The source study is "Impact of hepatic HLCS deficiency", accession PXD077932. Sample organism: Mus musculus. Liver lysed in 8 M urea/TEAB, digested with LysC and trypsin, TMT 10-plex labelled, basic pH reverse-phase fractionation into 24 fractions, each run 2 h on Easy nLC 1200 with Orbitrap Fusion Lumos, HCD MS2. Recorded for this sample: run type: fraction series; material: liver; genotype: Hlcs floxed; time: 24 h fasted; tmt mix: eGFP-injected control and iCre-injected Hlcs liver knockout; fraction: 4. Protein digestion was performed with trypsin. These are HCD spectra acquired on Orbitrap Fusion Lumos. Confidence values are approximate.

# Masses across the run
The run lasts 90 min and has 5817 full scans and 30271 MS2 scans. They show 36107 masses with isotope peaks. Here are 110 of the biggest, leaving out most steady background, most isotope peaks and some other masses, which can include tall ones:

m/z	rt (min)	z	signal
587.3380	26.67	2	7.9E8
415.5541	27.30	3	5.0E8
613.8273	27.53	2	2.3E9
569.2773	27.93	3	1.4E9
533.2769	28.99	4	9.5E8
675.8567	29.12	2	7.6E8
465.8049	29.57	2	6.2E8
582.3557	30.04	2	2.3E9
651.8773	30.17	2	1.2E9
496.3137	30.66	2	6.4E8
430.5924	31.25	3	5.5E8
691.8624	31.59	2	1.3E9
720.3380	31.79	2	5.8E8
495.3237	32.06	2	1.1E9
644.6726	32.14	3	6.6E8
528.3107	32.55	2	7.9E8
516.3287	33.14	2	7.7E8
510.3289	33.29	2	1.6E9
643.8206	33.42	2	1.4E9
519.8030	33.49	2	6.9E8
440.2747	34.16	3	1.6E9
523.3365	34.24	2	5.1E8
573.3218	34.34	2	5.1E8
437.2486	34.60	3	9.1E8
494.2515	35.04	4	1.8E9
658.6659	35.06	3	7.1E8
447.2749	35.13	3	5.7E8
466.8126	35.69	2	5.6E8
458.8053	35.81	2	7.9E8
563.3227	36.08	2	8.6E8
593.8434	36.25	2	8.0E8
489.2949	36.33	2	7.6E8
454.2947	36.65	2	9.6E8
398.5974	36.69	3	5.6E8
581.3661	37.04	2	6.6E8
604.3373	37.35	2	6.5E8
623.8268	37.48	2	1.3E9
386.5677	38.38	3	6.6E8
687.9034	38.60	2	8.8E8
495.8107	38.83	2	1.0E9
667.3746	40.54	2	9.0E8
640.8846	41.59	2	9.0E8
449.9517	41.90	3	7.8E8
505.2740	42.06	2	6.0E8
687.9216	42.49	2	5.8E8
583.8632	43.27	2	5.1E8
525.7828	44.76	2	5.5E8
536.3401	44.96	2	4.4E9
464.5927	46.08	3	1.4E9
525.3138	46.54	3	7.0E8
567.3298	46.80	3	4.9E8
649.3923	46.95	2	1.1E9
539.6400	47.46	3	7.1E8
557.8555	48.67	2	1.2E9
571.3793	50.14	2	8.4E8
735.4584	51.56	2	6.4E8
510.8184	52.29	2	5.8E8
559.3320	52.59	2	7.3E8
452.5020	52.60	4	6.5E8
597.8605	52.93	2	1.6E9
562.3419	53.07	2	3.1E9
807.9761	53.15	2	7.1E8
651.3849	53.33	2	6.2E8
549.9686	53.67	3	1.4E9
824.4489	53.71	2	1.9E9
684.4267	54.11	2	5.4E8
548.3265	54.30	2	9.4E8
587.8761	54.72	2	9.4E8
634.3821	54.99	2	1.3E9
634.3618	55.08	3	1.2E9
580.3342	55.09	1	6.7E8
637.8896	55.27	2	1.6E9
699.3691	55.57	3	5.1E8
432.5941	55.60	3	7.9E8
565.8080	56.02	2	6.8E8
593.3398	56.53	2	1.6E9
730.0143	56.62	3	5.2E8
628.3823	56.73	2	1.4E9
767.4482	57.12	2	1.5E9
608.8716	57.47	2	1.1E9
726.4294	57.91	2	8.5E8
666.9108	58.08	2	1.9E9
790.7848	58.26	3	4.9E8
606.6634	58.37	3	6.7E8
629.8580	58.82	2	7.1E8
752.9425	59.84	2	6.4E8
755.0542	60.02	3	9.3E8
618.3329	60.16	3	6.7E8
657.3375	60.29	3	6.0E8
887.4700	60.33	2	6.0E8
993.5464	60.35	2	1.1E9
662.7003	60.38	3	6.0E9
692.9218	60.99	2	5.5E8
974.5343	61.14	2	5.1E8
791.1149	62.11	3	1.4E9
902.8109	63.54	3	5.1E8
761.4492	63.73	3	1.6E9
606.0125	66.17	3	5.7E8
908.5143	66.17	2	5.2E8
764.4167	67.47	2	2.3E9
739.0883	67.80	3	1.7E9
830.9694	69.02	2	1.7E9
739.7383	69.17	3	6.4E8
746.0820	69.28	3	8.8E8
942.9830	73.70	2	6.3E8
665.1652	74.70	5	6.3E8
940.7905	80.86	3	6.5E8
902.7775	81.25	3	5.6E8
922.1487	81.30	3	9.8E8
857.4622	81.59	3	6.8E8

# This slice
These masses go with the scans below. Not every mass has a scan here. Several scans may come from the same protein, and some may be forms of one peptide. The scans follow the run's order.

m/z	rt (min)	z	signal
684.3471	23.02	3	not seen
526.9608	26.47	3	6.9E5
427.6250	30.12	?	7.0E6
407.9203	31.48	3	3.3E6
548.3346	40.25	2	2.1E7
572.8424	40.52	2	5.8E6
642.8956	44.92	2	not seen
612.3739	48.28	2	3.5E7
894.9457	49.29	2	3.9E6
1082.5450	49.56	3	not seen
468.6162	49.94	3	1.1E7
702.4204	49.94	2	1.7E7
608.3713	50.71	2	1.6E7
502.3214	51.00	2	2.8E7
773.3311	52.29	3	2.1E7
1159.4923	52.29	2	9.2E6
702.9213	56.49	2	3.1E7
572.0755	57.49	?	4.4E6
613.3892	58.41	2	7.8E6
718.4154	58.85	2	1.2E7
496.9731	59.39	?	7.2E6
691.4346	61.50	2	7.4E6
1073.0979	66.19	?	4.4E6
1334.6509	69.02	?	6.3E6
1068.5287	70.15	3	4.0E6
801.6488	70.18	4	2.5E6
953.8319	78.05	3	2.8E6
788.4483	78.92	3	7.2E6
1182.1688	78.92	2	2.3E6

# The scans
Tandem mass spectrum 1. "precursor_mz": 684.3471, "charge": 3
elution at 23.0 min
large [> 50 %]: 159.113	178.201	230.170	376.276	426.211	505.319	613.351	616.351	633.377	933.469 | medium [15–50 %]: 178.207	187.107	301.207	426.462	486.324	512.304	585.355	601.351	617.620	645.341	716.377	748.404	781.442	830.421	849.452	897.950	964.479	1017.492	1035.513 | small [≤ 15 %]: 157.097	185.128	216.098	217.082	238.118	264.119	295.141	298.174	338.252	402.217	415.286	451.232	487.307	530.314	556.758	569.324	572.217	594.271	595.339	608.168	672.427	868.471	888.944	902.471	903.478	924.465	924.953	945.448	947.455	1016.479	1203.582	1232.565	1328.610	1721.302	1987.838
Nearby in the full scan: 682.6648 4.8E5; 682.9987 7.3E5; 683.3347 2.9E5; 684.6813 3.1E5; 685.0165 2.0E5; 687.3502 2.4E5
Proposed sequence: SVAGK[+229.1629]DDNADTDQEK[+229.1629]
Reliability: high, 99%
Protein: Kinesin-like protein KIF21A (Kif21a, Q9QXL2)
Annotated peaks: 159.113 a2 | 187.107 b2 | 217.082 int. DT | 230.170 intact tag | 376.276 y1 | 415.286 int. GK[+229.1629] | 486.324 int. AGK[+229.1629] | 487.307 y2-H2O | 505.319 y2 | 530.314 int. GK[+229.1629]D | 601.351 int. AGK[+229.1629]D | 616.351 y3-NH3 | 633.377 y3 | 645.341 int. GK[+229.1629]DD | 672.427 b5 | 748.404 y4 | 849.452 y5 | 888.944 y12-NH3^2 | 902.471 b7 | 947.455 y6-NH3 | 964.479 y6 | 1035.513 y7

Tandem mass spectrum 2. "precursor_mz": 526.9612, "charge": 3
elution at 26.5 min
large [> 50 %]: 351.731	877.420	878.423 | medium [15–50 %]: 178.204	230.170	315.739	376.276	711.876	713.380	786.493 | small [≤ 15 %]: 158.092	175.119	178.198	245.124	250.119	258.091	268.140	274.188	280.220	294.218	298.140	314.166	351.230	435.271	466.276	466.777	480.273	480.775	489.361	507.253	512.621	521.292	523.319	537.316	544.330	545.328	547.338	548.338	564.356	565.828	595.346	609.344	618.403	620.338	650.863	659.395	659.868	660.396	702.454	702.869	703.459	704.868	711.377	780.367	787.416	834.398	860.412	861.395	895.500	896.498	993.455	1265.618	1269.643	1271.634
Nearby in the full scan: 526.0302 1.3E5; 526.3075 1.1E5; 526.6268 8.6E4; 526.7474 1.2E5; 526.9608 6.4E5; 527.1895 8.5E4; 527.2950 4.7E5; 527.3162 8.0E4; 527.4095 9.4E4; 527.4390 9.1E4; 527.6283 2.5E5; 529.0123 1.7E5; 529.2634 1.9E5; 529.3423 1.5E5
Proposed sequence: [+229.1629]-K[+229.1629]DPC[+57.0215]LGSTSR
Reliability: high, 99%
Protein: Stabilin-2 (Stab2, Q8R4U0)
Annotated peaks: 158.092 y1-NH3 | 175.119 y1 | 230.170 intact tag | 245.124 y2-NH3 | 294.218 b1^2 | 351.731 b2^2 | 480.273 b4^2 | 507.253 y5 | 620.338 y6 | 702.454 b2 | 780.367 y7 | 877.420 y8

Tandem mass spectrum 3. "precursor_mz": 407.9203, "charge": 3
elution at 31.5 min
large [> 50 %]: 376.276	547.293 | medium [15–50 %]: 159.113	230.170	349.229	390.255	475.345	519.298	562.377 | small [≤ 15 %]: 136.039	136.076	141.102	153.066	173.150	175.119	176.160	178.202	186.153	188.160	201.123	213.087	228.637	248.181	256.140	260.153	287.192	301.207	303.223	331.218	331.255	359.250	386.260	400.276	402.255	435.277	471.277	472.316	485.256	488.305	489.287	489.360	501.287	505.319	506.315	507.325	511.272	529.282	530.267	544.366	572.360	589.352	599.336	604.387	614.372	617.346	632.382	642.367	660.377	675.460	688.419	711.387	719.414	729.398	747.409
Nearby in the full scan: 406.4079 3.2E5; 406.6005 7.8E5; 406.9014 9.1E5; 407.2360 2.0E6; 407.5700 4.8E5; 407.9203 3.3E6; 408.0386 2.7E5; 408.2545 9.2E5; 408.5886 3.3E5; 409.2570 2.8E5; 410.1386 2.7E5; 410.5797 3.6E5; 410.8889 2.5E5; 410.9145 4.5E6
Proposed sequence: [+229.1629]-TSELSVK[+229.1629]
Reliability: high, 99%
Protein: Vitamin D-binding protein (Gc, P21614)
Annotated peaks: 201.123 int. LS | 230.170 intact tag | 303.223 a1 | 331.218 b1 | 359.250 y1-NH3 | 376.276 y1 | 390.255 a2 | 475.345 y2 | 519.298 a3 | 529.282 b3-H2O | 544.366 y3-H2O | 547.293 b3 | 562.377 y3 | 632.382 a4 | 642.367 b4-H2O | 660.377 b4 | 675.460 y4 | 719.414 a5 | 729.398 b5-H2O | 747.409 b5

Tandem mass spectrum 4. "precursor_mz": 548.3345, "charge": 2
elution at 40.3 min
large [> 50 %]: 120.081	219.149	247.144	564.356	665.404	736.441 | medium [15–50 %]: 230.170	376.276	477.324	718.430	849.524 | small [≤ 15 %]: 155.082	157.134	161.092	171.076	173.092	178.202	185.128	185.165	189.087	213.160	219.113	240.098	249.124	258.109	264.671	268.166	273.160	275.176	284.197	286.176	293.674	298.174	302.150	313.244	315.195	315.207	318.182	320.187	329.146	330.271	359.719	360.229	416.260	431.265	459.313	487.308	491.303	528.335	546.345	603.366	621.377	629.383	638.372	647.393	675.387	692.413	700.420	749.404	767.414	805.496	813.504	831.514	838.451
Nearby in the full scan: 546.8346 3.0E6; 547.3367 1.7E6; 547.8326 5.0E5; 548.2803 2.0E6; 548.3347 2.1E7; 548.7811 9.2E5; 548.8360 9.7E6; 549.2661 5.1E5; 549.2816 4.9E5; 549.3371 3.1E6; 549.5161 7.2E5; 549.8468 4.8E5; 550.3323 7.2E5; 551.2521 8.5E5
Proposed sequence: FVIATSTK[+229.1629]
Reliability: high, 99%
Protein: Large ribosomal subunit protein eL6 (Rpl6, P47911)
Annotated peaks: 120.081 imm. F | 155.082 int. AT-H2O | 157.134 int. IA-CO | 161.092 int. TS-CO | 171.076 int. TS-H2O | 173.092 int. AT | 185.128 int. IA | 185.165 int. VI-CO | 189.087 int. TS | 213.160 int. VI | 219.149 a2 | 230.170 intact tag | 247.144 b2 | 268.166 int. IAT-H2O | 284.197 int. VIA | 286.176 int. IAT | 359.719 y5-H2O^2 | 360.229 b3 | 376.276 y1 | 416.260 y6-H2O^2 | 431.265 b4 | 459.313 y2-H2O | 477.324 y2 | 546.345 y3-H2O | 564.356 y3 | 647.393 y4-H2O | 665.404 y4 | 718.430 y5-H2O | 736.441 y5 | 831.514 y6-H2O | 849.524 y6

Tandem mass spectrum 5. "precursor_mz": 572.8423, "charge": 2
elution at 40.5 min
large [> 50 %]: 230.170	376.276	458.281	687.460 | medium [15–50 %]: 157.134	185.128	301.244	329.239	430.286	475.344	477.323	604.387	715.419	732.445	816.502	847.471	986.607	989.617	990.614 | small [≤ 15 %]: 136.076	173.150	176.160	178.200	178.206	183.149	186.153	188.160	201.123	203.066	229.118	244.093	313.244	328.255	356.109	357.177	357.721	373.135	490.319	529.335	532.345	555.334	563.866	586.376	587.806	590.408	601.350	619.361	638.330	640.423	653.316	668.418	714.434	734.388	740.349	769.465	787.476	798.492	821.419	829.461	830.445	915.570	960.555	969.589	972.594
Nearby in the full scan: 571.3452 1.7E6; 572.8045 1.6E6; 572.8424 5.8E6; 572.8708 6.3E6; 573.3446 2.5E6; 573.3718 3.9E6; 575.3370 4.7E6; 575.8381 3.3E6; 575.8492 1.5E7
Proposed sequence: ALIDQEVK[+229.1629]
Reliability: high, 99%
Protein: Acyl-protein thioesterase 1 (Lypla1, P97823)
Annotated peaks: 157.134 a2 | 185.128 b2 | 230.170 intact tag | 357.177 int. IDQ | 357.721 y4-H2O^2 | 373.135 int. DQE | 376.276 y1 | 475.344 y2 | 586.376 y3-H2O | 604.387 y3 | 653.316 b6-NH3 | 714.434 y4-H2O | 715.419 y4-NH3 | 732.445 y4 | 829.461 y5-H2O | 830.445 y5-NH3 | 847.471 y5 | 960.555 y6

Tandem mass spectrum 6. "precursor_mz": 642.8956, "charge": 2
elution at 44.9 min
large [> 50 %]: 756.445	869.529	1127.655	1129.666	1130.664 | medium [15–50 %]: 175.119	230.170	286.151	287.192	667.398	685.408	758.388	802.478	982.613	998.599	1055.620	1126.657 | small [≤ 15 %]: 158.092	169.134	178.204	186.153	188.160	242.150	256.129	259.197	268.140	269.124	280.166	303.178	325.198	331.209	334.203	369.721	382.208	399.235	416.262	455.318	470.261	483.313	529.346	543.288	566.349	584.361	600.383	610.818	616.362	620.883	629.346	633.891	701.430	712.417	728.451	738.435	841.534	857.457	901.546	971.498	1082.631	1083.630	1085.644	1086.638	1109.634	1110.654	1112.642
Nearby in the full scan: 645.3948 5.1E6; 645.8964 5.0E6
Proposed sequence: [+229.1629]-GPVTTAIIQR
Reliability: high, 99%
Protein: Translation initiation factor IF-2, mitochondrial (Mtif2, Q91YJ5)
Annotated peaks: 158.092 y1-NH3 | 175.119 y1 | 230.170 intact tag | 242.150 int. IQ | 259.197 a1 | 286.151 y2-NH3 | 287.192 b1 | 303.178 y2 | 399.235 y3-NH3 | 416.262 y3 | 455.318 a3 | 470.261 int. PVTTA | 483.313 b3 | 529.346 y4 | 566.349 b4-H2O | 584.361 b4 | 600.383 y5 | 633.891 precursor-H2O^2 | 667.398 b5-H2O | 685.408 b5 | 701.430 y6 | 728.451 a6 | 738.435 b6-H2O | 756.445 b6 | 802.478 y7 | 841.534 a7 | 869.529 b7 | 901.546 y8 | 982.613 b8 | 998.599 y9

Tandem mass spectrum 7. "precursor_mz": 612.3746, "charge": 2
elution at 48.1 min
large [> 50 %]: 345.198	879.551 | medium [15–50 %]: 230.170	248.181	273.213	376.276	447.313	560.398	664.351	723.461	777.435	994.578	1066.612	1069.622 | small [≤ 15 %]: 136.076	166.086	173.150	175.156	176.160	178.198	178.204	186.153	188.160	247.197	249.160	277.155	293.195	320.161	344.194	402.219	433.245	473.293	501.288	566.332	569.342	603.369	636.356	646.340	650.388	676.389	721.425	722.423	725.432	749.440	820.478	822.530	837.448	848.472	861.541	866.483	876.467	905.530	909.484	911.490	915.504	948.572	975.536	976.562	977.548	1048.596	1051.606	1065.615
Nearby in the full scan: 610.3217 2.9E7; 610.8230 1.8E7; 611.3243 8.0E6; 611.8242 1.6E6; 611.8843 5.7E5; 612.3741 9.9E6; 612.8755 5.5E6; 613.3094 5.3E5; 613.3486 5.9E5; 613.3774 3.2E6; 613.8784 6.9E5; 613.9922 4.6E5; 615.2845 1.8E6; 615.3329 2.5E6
Proposed sequence: [+229.1629]-N[+0.9840]GVYLAK[+229.1629]
Reliability: high, 99%
Protein: Ras GTPase-activating-like protein IQGAP2 (Iqgap2, Q3UQ44) (or a close relative)
Annotated peaks: 136.076 imm. Y | 230.170 intact tag | 249.160 int. YL-CO | 277.155 int. YL | 320.161 int. GVY | 345.198 b1 | 376.276 y1 | 402.219 b2 | 433.245 int. GVYL | 447.313 y2 | 473.293 a3 | 501.288 b3 | 560.398 y3 | 603.369 precursor-H2O^2 | 636.356 a4 | 646.340 b4-H2O | 664.351 b4 | 723.461 y4 | 749.440 a5 | 777.435 b5 | 820.478 a6 | 822.530 y5 | 848.472 b6 | 879.551 y6

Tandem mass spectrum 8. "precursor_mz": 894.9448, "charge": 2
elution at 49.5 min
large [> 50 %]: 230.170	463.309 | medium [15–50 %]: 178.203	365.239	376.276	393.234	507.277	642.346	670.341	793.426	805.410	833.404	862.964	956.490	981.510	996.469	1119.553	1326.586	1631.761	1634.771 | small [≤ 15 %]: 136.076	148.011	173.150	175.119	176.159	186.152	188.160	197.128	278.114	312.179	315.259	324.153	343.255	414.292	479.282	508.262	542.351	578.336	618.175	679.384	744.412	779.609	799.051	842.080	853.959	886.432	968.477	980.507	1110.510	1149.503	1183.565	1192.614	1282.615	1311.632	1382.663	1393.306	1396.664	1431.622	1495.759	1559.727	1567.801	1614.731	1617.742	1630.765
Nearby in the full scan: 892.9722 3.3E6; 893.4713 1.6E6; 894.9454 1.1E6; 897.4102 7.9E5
Proposed sequence: [+229.1629]-YNYYYNTDSK[+229.1629]
Reliability: high, 99%
Protein: Ras GTPase-activating-like protein IQGAP2 (Iqgap2, Q3UQ44)
Annotated peaks: 136.076 imm. Y | 230.170 intact tag | 278.114 int. NY | 365.239 a1 | 376.276 y1 | 393.234 b1 | 463.309 y2 | 479.282 a2 | 507.277 b2 | 578.336 y3 | 642.346 a3 | 670.341 b3 | 679.384 y4 | 793.426 y5 | 805.410 a4 | 833.404 b4 | 886.432 precursor-NH3^2 | 956.490 y6 | 968.477 a5 | 996.469 b5 | 1110.510 b6 | 1119.553 y7 | 1282.615 y8 | 1326.586 b8 | 1396.664 y9

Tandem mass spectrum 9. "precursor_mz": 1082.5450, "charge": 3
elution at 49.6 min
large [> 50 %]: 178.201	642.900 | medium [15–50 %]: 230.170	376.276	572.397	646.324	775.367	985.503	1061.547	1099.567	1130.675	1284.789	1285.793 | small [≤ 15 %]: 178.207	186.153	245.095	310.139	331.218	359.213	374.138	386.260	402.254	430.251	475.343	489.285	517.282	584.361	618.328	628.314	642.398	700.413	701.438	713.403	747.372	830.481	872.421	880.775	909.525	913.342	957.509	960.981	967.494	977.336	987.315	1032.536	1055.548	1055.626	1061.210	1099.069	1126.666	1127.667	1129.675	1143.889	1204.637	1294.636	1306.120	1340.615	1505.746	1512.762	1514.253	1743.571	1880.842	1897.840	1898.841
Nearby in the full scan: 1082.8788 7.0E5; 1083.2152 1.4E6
Proposed sequence: [+229.1629]-EASEEPLPM[+15.9949]ETEEEDPK[+229.1629]EEPVK[+229.1629]
Reliability: high, 99%
Protein: Transcription elongation regulator 1 (Tcerg1, Q8CGF7)
Annotated peaks: 230.170 intact tag | 245.095 int. PM[+15.9949] | 331.218 a1 | 359.213 b1 | 374.138 int. PM[+15.9949]E | 376.276 y1 | 402.254 a2 | 430.251 b2 | 475.343 y2 | 489.285 a3 | 517.282 b3 | 572.397 y3 | 584.361 int. PK[+229.1629]E | 618.328 a4 | 628.314 b4-H2O | 642.900 y7^2 | 646.324 b4 | 700.413 y8^2 | 701.438 y4 | 713.403 int. PK[+229.1629]EE | 747.372 a5 | 775.367 b5 | 830.481 y5 | 872.421 b6 | 909.525 int. PK[+229.1629]EEPV | 957.509 a7 | 967.494 b7-H2O | 985.503 b7 | 1061.210 precursor-CH4SO^3 | 1284.789 y7 | 1285.793 y7 M+1 | 1294.636 b10-CH4SO | 1340.615 b10-H2O | 1897.840 b15-CH4SO | 1898.841 b15-CH4SO M+1

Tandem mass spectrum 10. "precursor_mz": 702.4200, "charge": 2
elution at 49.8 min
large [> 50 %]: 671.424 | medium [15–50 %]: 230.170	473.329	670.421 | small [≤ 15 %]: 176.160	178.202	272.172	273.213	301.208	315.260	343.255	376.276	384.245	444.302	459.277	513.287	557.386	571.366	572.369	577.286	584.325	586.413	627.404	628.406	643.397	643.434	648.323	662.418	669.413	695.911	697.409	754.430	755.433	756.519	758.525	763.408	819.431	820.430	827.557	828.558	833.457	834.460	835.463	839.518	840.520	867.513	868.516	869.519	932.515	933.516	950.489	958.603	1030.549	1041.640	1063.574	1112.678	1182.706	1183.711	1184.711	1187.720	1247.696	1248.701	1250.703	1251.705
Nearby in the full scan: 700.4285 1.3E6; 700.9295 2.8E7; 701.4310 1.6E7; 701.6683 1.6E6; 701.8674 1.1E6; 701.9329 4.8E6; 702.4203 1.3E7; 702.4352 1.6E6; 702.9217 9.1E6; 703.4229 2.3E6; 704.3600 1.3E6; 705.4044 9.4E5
Proposed sequence: [+229.1629]-AM[+15.9949]EAIGLPK[+229.1629]
Reliability: high, 99%
Protein: Ras GTPase-activating-like protein IQGAP2 (Iqgap2, Q3UQ44)
Annotated peaks: 230.170 intact tag | 273.213 a1 | 301.208 b1 | 376.276 y1 | 384.245 b2-CH4SO | 473.329 y2 | 513.287 b3-CH4SO | 577.286 b3 | 584.325 b4-CH4SO | 586.413 y3 | 643.434 y4 | 648.323 b4 | 670.421 precursor-CH4SO^2 | 697.409 b5-CH4SO | 754.430 b6-CH4SO | 756.519 y5 | 827.557 y6 | 867.513 b7-CH4SO

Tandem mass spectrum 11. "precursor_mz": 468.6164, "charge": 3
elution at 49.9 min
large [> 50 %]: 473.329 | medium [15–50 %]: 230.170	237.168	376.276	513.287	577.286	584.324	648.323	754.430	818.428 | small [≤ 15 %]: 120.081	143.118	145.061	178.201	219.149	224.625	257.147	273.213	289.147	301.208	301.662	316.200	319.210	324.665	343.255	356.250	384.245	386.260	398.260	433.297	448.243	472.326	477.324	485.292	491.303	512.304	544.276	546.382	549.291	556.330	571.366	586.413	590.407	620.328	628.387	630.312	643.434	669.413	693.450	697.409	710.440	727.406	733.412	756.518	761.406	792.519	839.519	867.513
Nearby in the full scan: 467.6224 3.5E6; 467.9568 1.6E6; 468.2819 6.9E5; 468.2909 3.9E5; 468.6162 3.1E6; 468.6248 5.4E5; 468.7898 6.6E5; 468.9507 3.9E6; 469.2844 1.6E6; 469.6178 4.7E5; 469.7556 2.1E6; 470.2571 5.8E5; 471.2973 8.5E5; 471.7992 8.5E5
The same neutral mass as scan 10, in a different charge state and at about the same time. Recurring here: that scan's b1, b3, b4, y1, y2, y3, y4 and y5.
Proposed sequence: [+229.1629]-AM[+15.9949]EAIGLPK[+229.1629]
Reliability: high, 99%
Protein: Ras GTPase-activating-like protein IQGAP2 (Iqgap2, Q3UQ44)
Annotated peaks: 230.170 intact tag | 237.168 y2^2 | 273.213 a1 | 301.208 b1 | 376.276 y1 | 384.245 b2-CH4SO | 448.243 b2 | 473.329 y2 | 513.287 b3-CH4SO | 549.291 a3 | 577.286 b3 | 584.324 b4-CH4SO | 586.413 y3 | 620.328 a4 | 630.312 b4-H2O | 643.434 y4 | 648.323 b4 | 697.409 b5-CH4SO | 733.412 a5 | 754.430 b6-CH4SO | 756.518 y5 | 761.406 b5 | 818.428 b6 | 867.513 b7-CH4SO

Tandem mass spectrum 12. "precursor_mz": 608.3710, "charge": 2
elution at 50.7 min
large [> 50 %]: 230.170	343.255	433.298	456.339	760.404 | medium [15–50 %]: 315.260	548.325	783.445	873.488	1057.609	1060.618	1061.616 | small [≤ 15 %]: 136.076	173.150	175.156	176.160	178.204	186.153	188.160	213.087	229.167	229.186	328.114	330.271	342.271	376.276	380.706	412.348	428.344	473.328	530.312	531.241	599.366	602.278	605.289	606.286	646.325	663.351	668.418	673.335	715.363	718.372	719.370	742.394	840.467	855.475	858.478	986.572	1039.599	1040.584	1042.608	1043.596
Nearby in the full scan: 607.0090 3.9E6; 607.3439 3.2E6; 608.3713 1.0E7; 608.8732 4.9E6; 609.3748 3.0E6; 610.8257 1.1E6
Proposed sequence: [+229.1629]-LLPDDGK[+229.1629]
Reliability: medium, 75%
Annotated peaks: 213.087 int. PD | 230.170 intact tag | 315.260 a1 | 328.114 int. PDD | 343.255 b1 | 376.276 y1 | 380.706 y5^2 | 428.344 a2 | 433.298 y2 | 456.339 b2 | 530.312 y3-H2O | 548.325 y3 | 599.366 precursor-H2O^2 | 646.325 y4-NH3 | 663.351 y4 | 668.418 b4 | 742.394 y5-H2O | 760.404 y5 | 783.445 b5 | 840.467 b6 | 855.475 y6-H2O | 873.488 y6

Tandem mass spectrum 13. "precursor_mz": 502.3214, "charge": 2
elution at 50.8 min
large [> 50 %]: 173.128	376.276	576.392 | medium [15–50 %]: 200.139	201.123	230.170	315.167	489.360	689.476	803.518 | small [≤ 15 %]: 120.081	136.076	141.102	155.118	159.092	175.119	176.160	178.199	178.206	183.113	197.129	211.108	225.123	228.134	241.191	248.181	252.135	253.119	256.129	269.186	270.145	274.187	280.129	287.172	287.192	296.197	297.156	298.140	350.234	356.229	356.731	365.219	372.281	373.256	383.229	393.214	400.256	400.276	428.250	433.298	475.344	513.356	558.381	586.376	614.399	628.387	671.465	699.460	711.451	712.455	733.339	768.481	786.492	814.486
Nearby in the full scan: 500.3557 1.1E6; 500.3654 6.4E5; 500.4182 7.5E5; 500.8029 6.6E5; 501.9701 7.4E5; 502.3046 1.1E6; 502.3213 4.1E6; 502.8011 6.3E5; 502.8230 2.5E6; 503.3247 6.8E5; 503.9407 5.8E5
Proposed sequence: SLNLSLK[+229.1629]
Reliability: high, 98%
Protein: NADH-ubiquinone oxidoreductase chain 5 (Mtnd5, P03921)
Annotated peaks: 173.128 a2 | 183.113 b2-H2O | 200.139 int. LN-CO | 201.123 b2 | 228.134 int. LN | 230.170 intact tag | 287.172 a3 | 297.156 b3-H2O | 298.140 b3-NH3 | 315.167 b3 | 376.276 y1 | 400.256 a4 | 428.250 b4 | 489.360 y2 | 558.381 y3-H2O | 576.392 y3 | 671.465 y4-H2O | 689.476 y4 | 786.492 y5-NH3 | 803.518 y5

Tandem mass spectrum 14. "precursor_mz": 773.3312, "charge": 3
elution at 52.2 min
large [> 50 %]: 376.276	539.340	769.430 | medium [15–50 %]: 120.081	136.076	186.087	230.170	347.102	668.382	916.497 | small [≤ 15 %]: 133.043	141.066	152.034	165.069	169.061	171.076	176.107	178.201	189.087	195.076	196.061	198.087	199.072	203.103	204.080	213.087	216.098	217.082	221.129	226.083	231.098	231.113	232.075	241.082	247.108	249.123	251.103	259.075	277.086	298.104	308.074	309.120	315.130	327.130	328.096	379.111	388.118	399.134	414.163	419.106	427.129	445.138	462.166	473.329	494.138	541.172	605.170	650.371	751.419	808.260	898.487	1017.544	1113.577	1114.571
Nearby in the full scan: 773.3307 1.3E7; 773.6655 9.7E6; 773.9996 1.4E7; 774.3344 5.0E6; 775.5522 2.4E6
Proposed sequence: GQEM[+15.9949]C[+57.0215]ADYSENTFTEYK[+229.1629]
Reliability: high, 99%
Protein: Vitamin D-binding protein (Gc, P21614)
Annotated peaks: 120.081 imm. F | 133.043 imm. C(cam) | 136.076 imm. Y | 169.061 b2-NH3 | 186.087 b2 | 189.087 int. SE-CO | 198.087 int. NT-H2O | 199.072 int. SE-H2O | 203.103 int. TE-CO | 204.080 int. C[+57.0215]A-CO | 213.087 int. TE-H2O | 216.098 int. NT | 217.082 int. SE | 221.129 int. TF-CO | 230.170 intact tag | 231.098 int. TE | 231.113 int. TF-H2O | 232.075 int. C[+57.0215]A | 249.123 int. TF | 251.103 int. YS | 259.075 int. EM[+15.9949]-H2O | 277.086 int. EM[+15.9949] | 298.104 b3-NH3 | 308.074 int. M[+15.9949]C[+57.0215] | 315.130 b3 | 347.102 int. C[+57.0215]AD | 376.276 y1 | 379.111 int. M[+15.9949]C[+57.0215]A | 445.138 b4-NH3 | 462.166 b4 | 494.138 int. M[+15.9949]C[+57.0215]AD | 539.340 y2 | 605.170 b5-NH3 | 650.371 y3-H2O | 668.382 y3 | 751.419 y4-H2O | 769.430 y4 | 808.260 b7 | 898.487 y5-H2O | 916.497 y5 | 1017.544 y6 | 1113.577 y7-H2O | 1114.571 y7-NH3

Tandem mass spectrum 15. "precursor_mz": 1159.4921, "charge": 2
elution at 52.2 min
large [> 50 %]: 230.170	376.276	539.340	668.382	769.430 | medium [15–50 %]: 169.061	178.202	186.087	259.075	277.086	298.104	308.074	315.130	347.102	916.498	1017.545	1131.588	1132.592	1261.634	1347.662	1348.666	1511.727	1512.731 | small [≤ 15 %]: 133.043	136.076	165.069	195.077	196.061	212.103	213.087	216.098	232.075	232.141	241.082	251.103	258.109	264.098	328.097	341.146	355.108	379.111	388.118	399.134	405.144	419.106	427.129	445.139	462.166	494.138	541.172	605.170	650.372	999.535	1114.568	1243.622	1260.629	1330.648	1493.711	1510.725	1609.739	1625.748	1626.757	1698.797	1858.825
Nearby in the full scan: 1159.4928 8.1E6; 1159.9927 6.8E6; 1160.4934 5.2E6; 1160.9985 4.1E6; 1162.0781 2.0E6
Same neutral mass as scan 14, at another charge and at about the same time. Shared peaks include that scan's b3, b4, y1, y2, y3, y4, y5 and y6.
Proposed sequence: GQEM[+15.9949]C[+57.0215]ADYSENTFTEYK[+229.1629]
Reliability: high, 99%
Protein: Vitamin D-binding protein (Gc, P21614)
Annotated peaks: 133.043 imm. C(cam) | 136.076 imm. Y | 169.061 b2-NH3 | 186.087 b2 | 216.098 int. NT | 230.170 intact tag | 232.075 int. C[+57.0215]A | 251.103 int. YS | 258.109 int. QE | 259.075 int. EM[+15.9949]-H2O | 277.086 int. EM[+15.9949] | 298.104 b3-NH3 | 308.074 int. M[+15.9949]C[+57.0215] | 315.130 b3 | 347.102 int. C[+57.0215]AD | 376.276 y1 | 379.111 int. M[+15.9949]C[+57.0215]A | 405.144 int. QEM[+15.9949] | 445.139 b4-NH3 | 462.166 b4 | 494.138 int. M[+15.9949]C[+57.0215]AD | 539.340 y2 | 605.170 b5-NH3 | 650.372 y3-H2O | 668.382 y3 | 769.430 y4 | 916.498 y5 | 999.535 y6-H2O | 1017.545 y6 | 1114.568 y7-NH3 | 1131.588 y7 | 1260.629 y8 | 1261.634 y8 M+1 | 1330.648 y9-NH3 | 1347.662 y9 | 1348.666 y9 M+1 | 1493.711 y10-NH3 | 1510.725 y10 | 1511.727 y10 M+1 | 1512.731 y10 M+2 | 1625.748 y11 | 1626.757 y11 M+1

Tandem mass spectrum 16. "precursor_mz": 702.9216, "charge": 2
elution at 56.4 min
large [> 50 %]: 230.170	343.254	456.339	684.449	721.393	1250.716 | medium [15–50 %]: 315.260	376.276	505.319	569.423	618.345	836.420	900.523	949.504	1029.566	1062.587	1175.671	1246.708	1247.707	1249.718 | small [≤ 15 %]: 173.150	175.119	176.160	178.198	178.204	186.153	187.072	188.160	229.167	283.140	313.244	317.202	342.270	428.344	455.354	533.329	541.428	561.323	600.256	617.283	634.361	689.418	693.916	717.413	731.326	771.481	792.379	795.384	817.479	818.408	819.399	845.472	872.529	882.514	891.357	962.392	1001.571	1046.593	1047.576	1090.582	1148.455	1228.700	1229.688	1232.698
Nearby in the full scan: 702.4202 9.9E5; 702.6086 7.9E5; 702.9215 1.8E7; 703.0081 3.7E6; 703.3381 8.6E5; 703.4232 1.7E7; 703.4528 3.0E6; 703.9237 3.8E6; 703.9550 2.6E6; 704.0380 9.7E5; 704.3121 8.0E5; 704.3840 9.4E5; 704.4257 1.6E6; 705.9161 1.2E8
Proposed sequence: [+229.1629]-LILDSEEK[+229.1629]
Reliability: high, 99%
Protein: FAD synthase (Flad1, Q8R123)
Annotated peaks: 230.170 intact tag | 315.260 a1 | 343.254 b1 | 376.276 y1 | 428.344 a2 | 456.339 b2 | 505.319 y2 | 541.428 a3 | 569.423 b3 | 634.361 y3 | 684.449 b4 | 693.916 precursor-H2O^2 | 721.393 y4 | 771.481 b5 | 818.408 y5-H2O | 819.399 y5-NH3 | 836.420 y5 | 872.529 a6 | 882.514 b6-H2O | 900.523 b6 | 949.504 y6 | 1001.571 a7 | 1029.566 b7 | 1062.587 y7

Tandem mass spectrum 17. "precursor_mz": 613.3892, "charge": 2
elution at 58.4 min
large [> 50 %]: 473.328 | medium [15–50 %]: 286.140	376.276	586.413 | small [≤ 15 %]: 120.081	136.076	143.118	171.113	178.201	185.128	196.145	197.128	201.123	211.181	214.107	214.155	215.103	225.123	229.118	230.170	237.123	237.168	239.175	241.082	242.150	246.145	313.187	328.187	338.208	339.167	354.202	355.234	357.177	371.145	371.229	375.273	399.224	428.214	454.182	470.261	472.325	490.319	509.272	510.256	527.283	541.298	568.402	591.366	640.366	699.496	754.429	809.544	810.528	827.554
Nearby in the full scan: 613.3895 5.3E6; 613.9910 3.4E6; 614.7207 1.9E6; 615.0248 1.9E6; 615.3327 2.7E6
Proposed sequence: AVDLQILPK[+229.1629]
Reliability: high, 99%
Protein: Large ribosomal subunit protein eL6 (Rpl6, P47911)
Annotated peaks: 143.118 a2 | 171.113 b2 | 201.123 int. DL-CO | 214.155 int. LQ-CO | 215.103 int. VD | 229.118 int. DL | 230.170 intact tag | 242.150 int. LQ | 286.140 b3 | 328.187 int. VDL | 355.234 int. LQI | 357.177 int. DLQ | 371.229 a4 | 376.276 y1 | 399.224 b4 | 470.261 int. DLQI | 473.328 y2 | 509.272 b5-H2O | 510.256 b5-NH3 | 527.283 b5 | 568.402 y3-H2O | 586.413 y3 | 640.366 b6 | 699.496 y4 | 810.528 y5-NH3 | 827.554 y5

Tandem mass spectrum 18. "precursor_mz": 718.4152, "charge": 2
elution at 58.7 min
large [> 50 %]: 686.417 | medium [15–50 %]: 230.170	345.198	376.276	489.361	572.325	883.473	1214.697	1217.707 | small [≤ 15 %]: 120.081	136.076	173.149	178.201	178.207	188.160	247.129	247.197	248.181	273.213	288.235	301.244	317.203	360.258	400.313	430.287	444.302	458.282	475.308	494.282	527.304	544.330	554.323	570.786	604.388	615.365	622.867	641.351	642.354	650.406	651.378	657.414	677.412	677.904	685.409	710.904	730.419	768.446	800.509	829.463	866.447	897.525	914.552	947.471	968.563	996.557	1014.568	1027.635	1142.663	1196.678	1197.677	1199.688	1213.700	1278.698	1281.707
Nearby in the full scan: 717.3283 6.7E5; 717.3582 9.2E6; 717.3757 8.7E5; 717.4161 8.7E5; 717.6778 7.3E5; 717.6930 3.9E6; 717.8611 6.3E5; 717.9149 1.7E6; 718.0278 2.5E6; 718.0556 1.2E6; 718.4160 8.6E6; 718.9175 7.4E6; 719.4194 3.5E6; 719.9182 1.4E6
Proposed sequence: [+229.1629]-DLNLM[+15.9949]DIK[+229.1629]
Reliability: high, 99%
Protein: Ras GTPase-activating-like protein IQGAP2 (Iqgap2, Q3UQ44) (or a close relative)
Annotated peaks: 230.170 intact tag | 317.203 a1 | 345.198 b1 | 376.276 y1 | 430.287 a2 | 458.282 b2 | 489.361 y2 | 544.330 a3 | 572.325 b3 | 604.388 y3 | 657.414 a4 | 685.409 b4 | 686.417 precursor-CH4SO^2 | 768.446 b5-CH4SO | 800.509 y5-CH4SO | 883.473 b6-CH4SO | 914.552 y6-CH4SO | 947.471 b6 | 996.557 b7-CH4SO | 1027.635 y7-CH4SO

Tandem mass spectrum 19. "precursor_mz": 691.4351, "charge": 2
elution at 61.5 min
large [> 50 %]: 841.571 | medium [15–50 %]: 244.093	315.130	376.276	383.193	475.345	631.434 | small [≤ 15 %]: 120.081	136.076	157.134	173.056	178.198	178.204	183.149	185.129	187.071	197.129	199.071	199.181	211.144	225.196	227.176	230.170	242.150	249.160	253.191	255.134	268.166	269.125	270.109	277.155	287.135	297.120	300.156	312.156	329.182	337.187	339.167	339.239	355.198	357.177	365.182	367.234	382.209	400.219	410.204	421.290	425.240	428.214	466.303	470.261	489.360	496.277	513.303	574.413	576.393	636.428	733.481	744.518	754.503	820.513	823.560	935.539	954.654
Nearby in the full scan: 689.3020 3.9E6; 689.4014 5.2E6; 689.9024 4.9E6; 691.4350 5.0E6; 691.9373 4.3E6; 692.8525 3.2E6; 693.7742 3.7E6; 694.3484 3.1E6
Proposed sequence: ADGALLPIGVVK[+229.1629]
Reliability: high, 99%
Protein: Intercellular adhesion molecule 1 (Icam1, P13597)
Annotated peaks: 157.134 int. AL-CO | 173.056 int. DG | 183.149 int. LP-CO | 185.129 int. AL | 187.071 b2 | 199.181 int. LL-CO | 211.144 int. LP | 227.176 int. LL | 230.170 intact tag | 242.150 int. GAL | 244.093 b3 | 268.166 int. PIG | 287.135 a4 | 297.120 b4-H2O | 315.130 b4 | 357.177 int. DGAL | 367.234 int. PIGV | 376.276 y1 | 400.219 a5 | 410.204 b5-H2O | 421.290 y6^2 | 428.214 b5 | 466.303 int. PIGVV | 475.345 y2 | 574.413 y3 | 631.434 y4 | 744.518 y5 | 841.571 y6 | 954.654 y7

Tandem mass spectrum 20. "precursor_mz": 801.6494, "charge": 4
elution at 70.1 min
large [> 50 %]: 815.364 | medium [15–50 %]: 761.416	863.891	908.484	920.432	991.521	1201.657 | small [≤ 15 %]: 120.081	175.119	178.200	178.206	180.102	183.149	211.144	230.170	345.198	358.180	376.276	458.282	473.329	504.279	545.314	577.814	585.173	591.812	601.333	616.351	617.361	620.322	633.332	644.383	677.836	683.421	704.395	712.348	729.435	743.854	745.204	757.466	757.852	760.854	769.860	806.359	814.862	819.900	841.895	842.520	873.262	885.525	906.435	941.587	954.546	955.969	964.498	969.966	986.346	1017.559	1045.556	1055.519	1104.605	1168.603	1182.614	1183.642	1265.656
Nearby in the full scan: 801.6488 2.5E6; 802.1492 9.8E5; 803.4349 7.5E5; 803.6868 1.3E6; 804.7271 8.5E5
Proposed sequence: [+229.1629]-DISVLQC[+57.0215]HGDC[+57.0215]DPLVPLM[+15.9949]FGSLTVER
Reliability: high, 99%
Protein: Acyl-protein thioesterase 1 (Lypla1, P97823)
Annotated peaks: 120.081 imm. F | 175.119 y1 | 183.149 int. PL-CO | 211.144 int. PL | 230.170 intact tag | 345.198 b1 | 358.180 int. PLM[+15.9949] | 458.282 b2 | 504.279 y4 | 545.314 b3 | 591.812 b8^2 | 601.333 y11-CH4SO^2 | 617.361 y5 | 620.322 b9^2 | 633.332 y11^2 | 644.383 b4 | 677.836 b10^2 | 704.395 y6 | 757.466 b5 | 757.852 b11^2 | 761.416 y7 | 806.359 b12-H2O^2 | 815.364 b12^2 | 863.891 b13^2 | 885.525 b6 | 908.484 y8 | 920.432 b14^2 | 969.966 b15^2 | 991.521 y9-CH4SO | 1017.559 a7 | 1045.556 b7 | 1055.519 y9 | 1104.605 y10-CH4SO | 1168.603 y10 | 1182.614 b8 | 1201.657 y11-CH4SO | 1265.656 y11

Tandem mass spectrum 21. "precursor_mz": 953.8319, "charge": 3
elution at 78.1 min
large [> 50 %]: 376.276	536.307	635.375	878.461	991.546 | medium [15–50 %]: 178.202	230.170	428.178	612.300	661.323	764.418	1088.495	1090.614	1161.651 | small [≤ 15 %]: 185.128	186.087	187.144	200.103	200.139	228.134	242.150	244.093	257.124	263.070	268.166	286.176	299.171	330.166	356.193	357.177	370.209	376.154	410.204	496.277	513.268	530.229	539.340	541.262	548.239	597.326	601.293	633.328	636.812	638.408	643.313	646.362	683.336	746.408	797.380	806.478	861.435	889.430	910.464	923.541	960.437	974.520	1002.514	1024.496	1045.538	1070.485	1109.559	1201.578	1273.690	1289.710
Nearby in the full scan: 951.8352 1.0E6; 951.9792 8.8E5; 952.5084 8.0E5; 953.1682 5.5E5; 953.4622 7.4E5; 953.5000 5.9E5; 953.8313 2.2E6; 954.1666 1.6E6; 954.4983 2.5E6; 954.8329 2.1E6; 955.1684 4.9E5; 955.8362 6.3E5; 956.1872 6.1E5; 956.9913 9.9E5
Proposed sequence: IATLDM[+15.9949]PSDQIAANLQAVINEVC[+57.0215]K[+229.1629]
Reliability: high, 99%
Protein: Large ribosomal subunit protein uL1m (Mrpl1, Q99N96)
Annotated peaks: 185.128 b2 | 186.087 int. AN | 200.103 int. QA | 200.139 int. NL-CO | 228.134 int. NL | 230.170 intact tag | 242.150 int. QI | 244.093 int. DQ | 257.124 int. AAN | 263.070 int. DM[+15.9949] | 268.166 b3-H2O | 286.176 b3 | 299.171 int. ANL | 330.166 int. TLD | 356.193 int. NLQ | 357.177 int. DQI | 370.209 int. IAAN | 376.154 int. LDM[+15.9949] | 376.276 y1 | 428.178 int. PSDQ | 496.277 y6^2 | 536.307 y2 | 541.262 int. PSDQI | 597.326 b6-CH4SO | 612.300 int. PSDQIA | 633.328 a6 | 635.375 y3 | 643.313 b6-H2O | 661.323 b6 | 746.408 y4-H2O | 764.418 y4 | 861.435 y5-NH3 | 878.461 y5 | 960.437 b9 | 974.520 y6-NH3 | 991.546 y6 | 1024.496 b10-CH4SO | 1070.485 b10-H2O | 1088.495 b10 | 1090.614 y7 | 1161.651 y8 | 1201.578 b11 | 1289.710 y9

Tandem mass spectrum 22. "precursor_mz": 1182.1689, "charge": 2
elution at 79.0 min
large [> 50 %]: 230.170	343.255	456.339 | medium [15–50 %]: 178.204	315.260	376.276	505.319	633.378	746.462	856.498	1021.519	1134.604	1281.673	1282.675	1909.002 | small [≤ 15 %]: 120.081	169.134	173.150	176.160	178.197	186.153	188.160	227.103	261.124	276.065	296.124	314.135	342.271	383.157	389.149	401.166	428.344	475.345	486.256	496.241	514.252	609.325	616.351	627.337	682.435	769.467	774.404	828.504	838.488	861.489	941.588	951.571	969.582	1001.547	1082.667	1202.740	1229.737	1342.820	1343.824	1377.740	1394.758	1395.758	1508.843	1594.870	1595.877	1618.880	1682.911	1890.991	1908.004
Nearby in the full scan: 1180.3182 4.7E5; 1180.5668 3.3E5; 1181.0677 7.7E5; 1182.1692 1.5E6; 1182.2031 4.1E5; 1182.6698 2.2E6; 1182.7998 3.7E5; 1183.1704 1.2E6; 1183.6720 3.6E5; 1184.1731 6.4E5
Proposed sequence: [+229.1629]-ILPESSILFLC[+57.0215]DLQEK[+229.1629]
Reliability: high, 99%
Protein: Isochorismatase domain-containing protein 2A (Isoc2a, P85094)
Annotated peaks: 120.081 imm. F | 227.103 int. PE | 230.170 intact tag | 276.065 int. C[+57.0215]D | 296.124 int. PES-H2O | 314.135 int. PES | 315.260 a1 | 343.255 b1 | 376.276 y1 | 389.149 int. LC[+57.0215]D | 401.166 int. PESS | 428.344 a2 | 456.339 b2 | 505.319 y2 | 514.252 int. PESSI | 616.351 y3-NH3 | 627.337 int. PESSIL | 633.378 y3 | 682.435 b4 | 746.462 y4 | 769.467 b5 | 828.504 a6 | 838.488 b6-H2O | 856.498 b6 | 861.489 y5 | 941.588 a7 | 951.571 b7-H2O | 969.582 b7 | 1021.519 y6 | 1082.667 b8 | 1134.604 y7 | 1229.737 b9 | 1281.673 y8 | 1282.675 y8 M+1 | 1342.820 b10 | 1343.824 b10 M+1 | 1377.740 y9-NH3 | 1394.758 y9 | 1395.758 y9 M+1 | 1594.870 y11 | 1595.877 y11 M+1 | 1890.991 y14-NH3 | 1908.004 y14

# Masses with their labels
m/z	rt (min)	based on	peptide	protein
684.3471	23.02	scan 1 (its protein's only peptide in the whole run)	SVAGK[+229.1629]DDNADTDQEK[+229.1629]	Kif21a (rests on one peptide)
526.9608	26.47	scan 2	[+229.1629]-K[+229.1629]DPC[+57.0215]LGSTSR	Stab2
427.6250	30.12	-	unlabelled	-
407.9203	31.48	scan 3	[+229.1629]-TSELSVK[+229.1629]	Gc
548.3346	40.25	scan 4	FVIATSTK[+229.1629]	Rpl6
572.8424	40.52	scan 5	ALIDQEVK[+229.1629]	Lypla1
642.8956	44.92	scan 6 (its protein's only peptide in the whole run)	[+229.1629]-GPVTTAIIQR	Mtif2 (rests on one peptide)
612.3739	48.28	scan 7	[+229.1629]-N[+0.9840]GVYLAK[+229.1629]	Iqgap2 (or a close relative)
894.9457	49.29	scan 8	[+229.1629]-YNYYYNTDSK[+229.1629]	Iqgap2
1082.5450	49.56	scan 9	[+229.1629]-EASEEPLPM[+15.9949]ETEEEDPK[+229.1629]EEPVK[+229.1629]	Tcerg1
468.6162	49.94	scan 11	[+229.1629]-AM[+15.9949]EAIGLPK[+229.1629]	Iqgap2
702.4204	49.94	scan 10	[+229.1629]-AM[+15.9949]EAIGLPK[+229.1629]	Iqgap2
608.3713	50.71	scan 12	[+229.1629]-LLPDDGK[+229.1629] (uncertain)	-
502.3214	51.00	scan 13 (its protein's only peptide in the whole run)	SLNLSLK[+229.1629]	Mtnd5 (rests on one peptide)
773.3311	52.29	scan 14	GQEM[+15.9949]C[+57.0215]ADYSENTFTEYK[+229.1629]	Gc
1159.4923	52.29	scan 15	GQEM[+15.9949]C[+57.0215]ADYSENTFTEYK[+229.1629]	Gc
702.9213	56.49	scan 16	[+229.1629]-LILDSEEK[+229.1629]	Flad1
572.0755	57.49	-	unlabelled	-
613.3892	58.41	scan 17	AVDLQILPK[+229.1629]	Rpl6
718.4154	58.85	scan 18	[+229.1629]-DLNLM[+15.9949]DIK[+229.1629]	Iqgap2 (or a close relative)
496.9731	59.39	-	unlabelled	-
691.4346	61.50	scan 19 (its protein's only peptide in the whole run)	ADGALLPIGVVK[+229.1629]	Icam1 (rests on one peptide)
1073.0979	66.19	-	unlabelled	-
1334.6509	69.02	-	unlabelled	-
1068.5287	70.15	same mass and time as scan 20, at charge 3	[+229.1629]-DISVLQC[+57.0215]HGDC[+57.0215]DPLVPLM[+15.9949]FGSLTVER	Lypla1
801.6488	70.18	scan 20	[+229.1629]-DISVLQC[+57.0215]HGDC[+57.0215]DPLVPLM[+15.9949]FGSLTVER	Lypla1
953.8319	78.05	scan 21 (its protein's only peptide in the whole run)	IATLDM[+15.9949]PSDQIAANLQAVINEVC[+57.0215]K[+229.1629]	Mrpl1 (rests on one peptide)
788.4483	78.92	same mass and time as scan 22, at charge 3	[+229.1629]-ILPESSILFLC[+57.0215]DLQEK[+229.1629]	Isoc2a
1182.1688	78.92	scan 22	[+229.1629]-ILPESSILFLC[+57.0215]DLQEK[+229.1629]	Isoc2a

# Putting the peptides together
- Scans 3, 14 and 15: 2 peptides of Vitamin D-binding protein (Gc, P21614). These scans cover residues 88-94 and 403-419 of its 476 residues.
- Scans 4 and 17: 2 peptides of Large ribosomal subunit protein eL6 (Rpl6, P47911). These scans cover residues 201-208 and 260-268 of its 296 residues.
- Scans 5 and 20: 2 peptides of Acyl-protein thioesterase 1 (Lypla1, P97823). These scans cover residues 98-105 and 163-188 of its 230 residues.
- Scans 7, 8, 10, 11 and 18: 4 peptides of Ras GTPase-activating-like protein IQGAP2 (Iqgap2, Q3UQ44). These scans cover residues 71-77, 119-127, 609-618 and 824-831 of its 1575 residues. 2 of the peptides could also come from a close relative.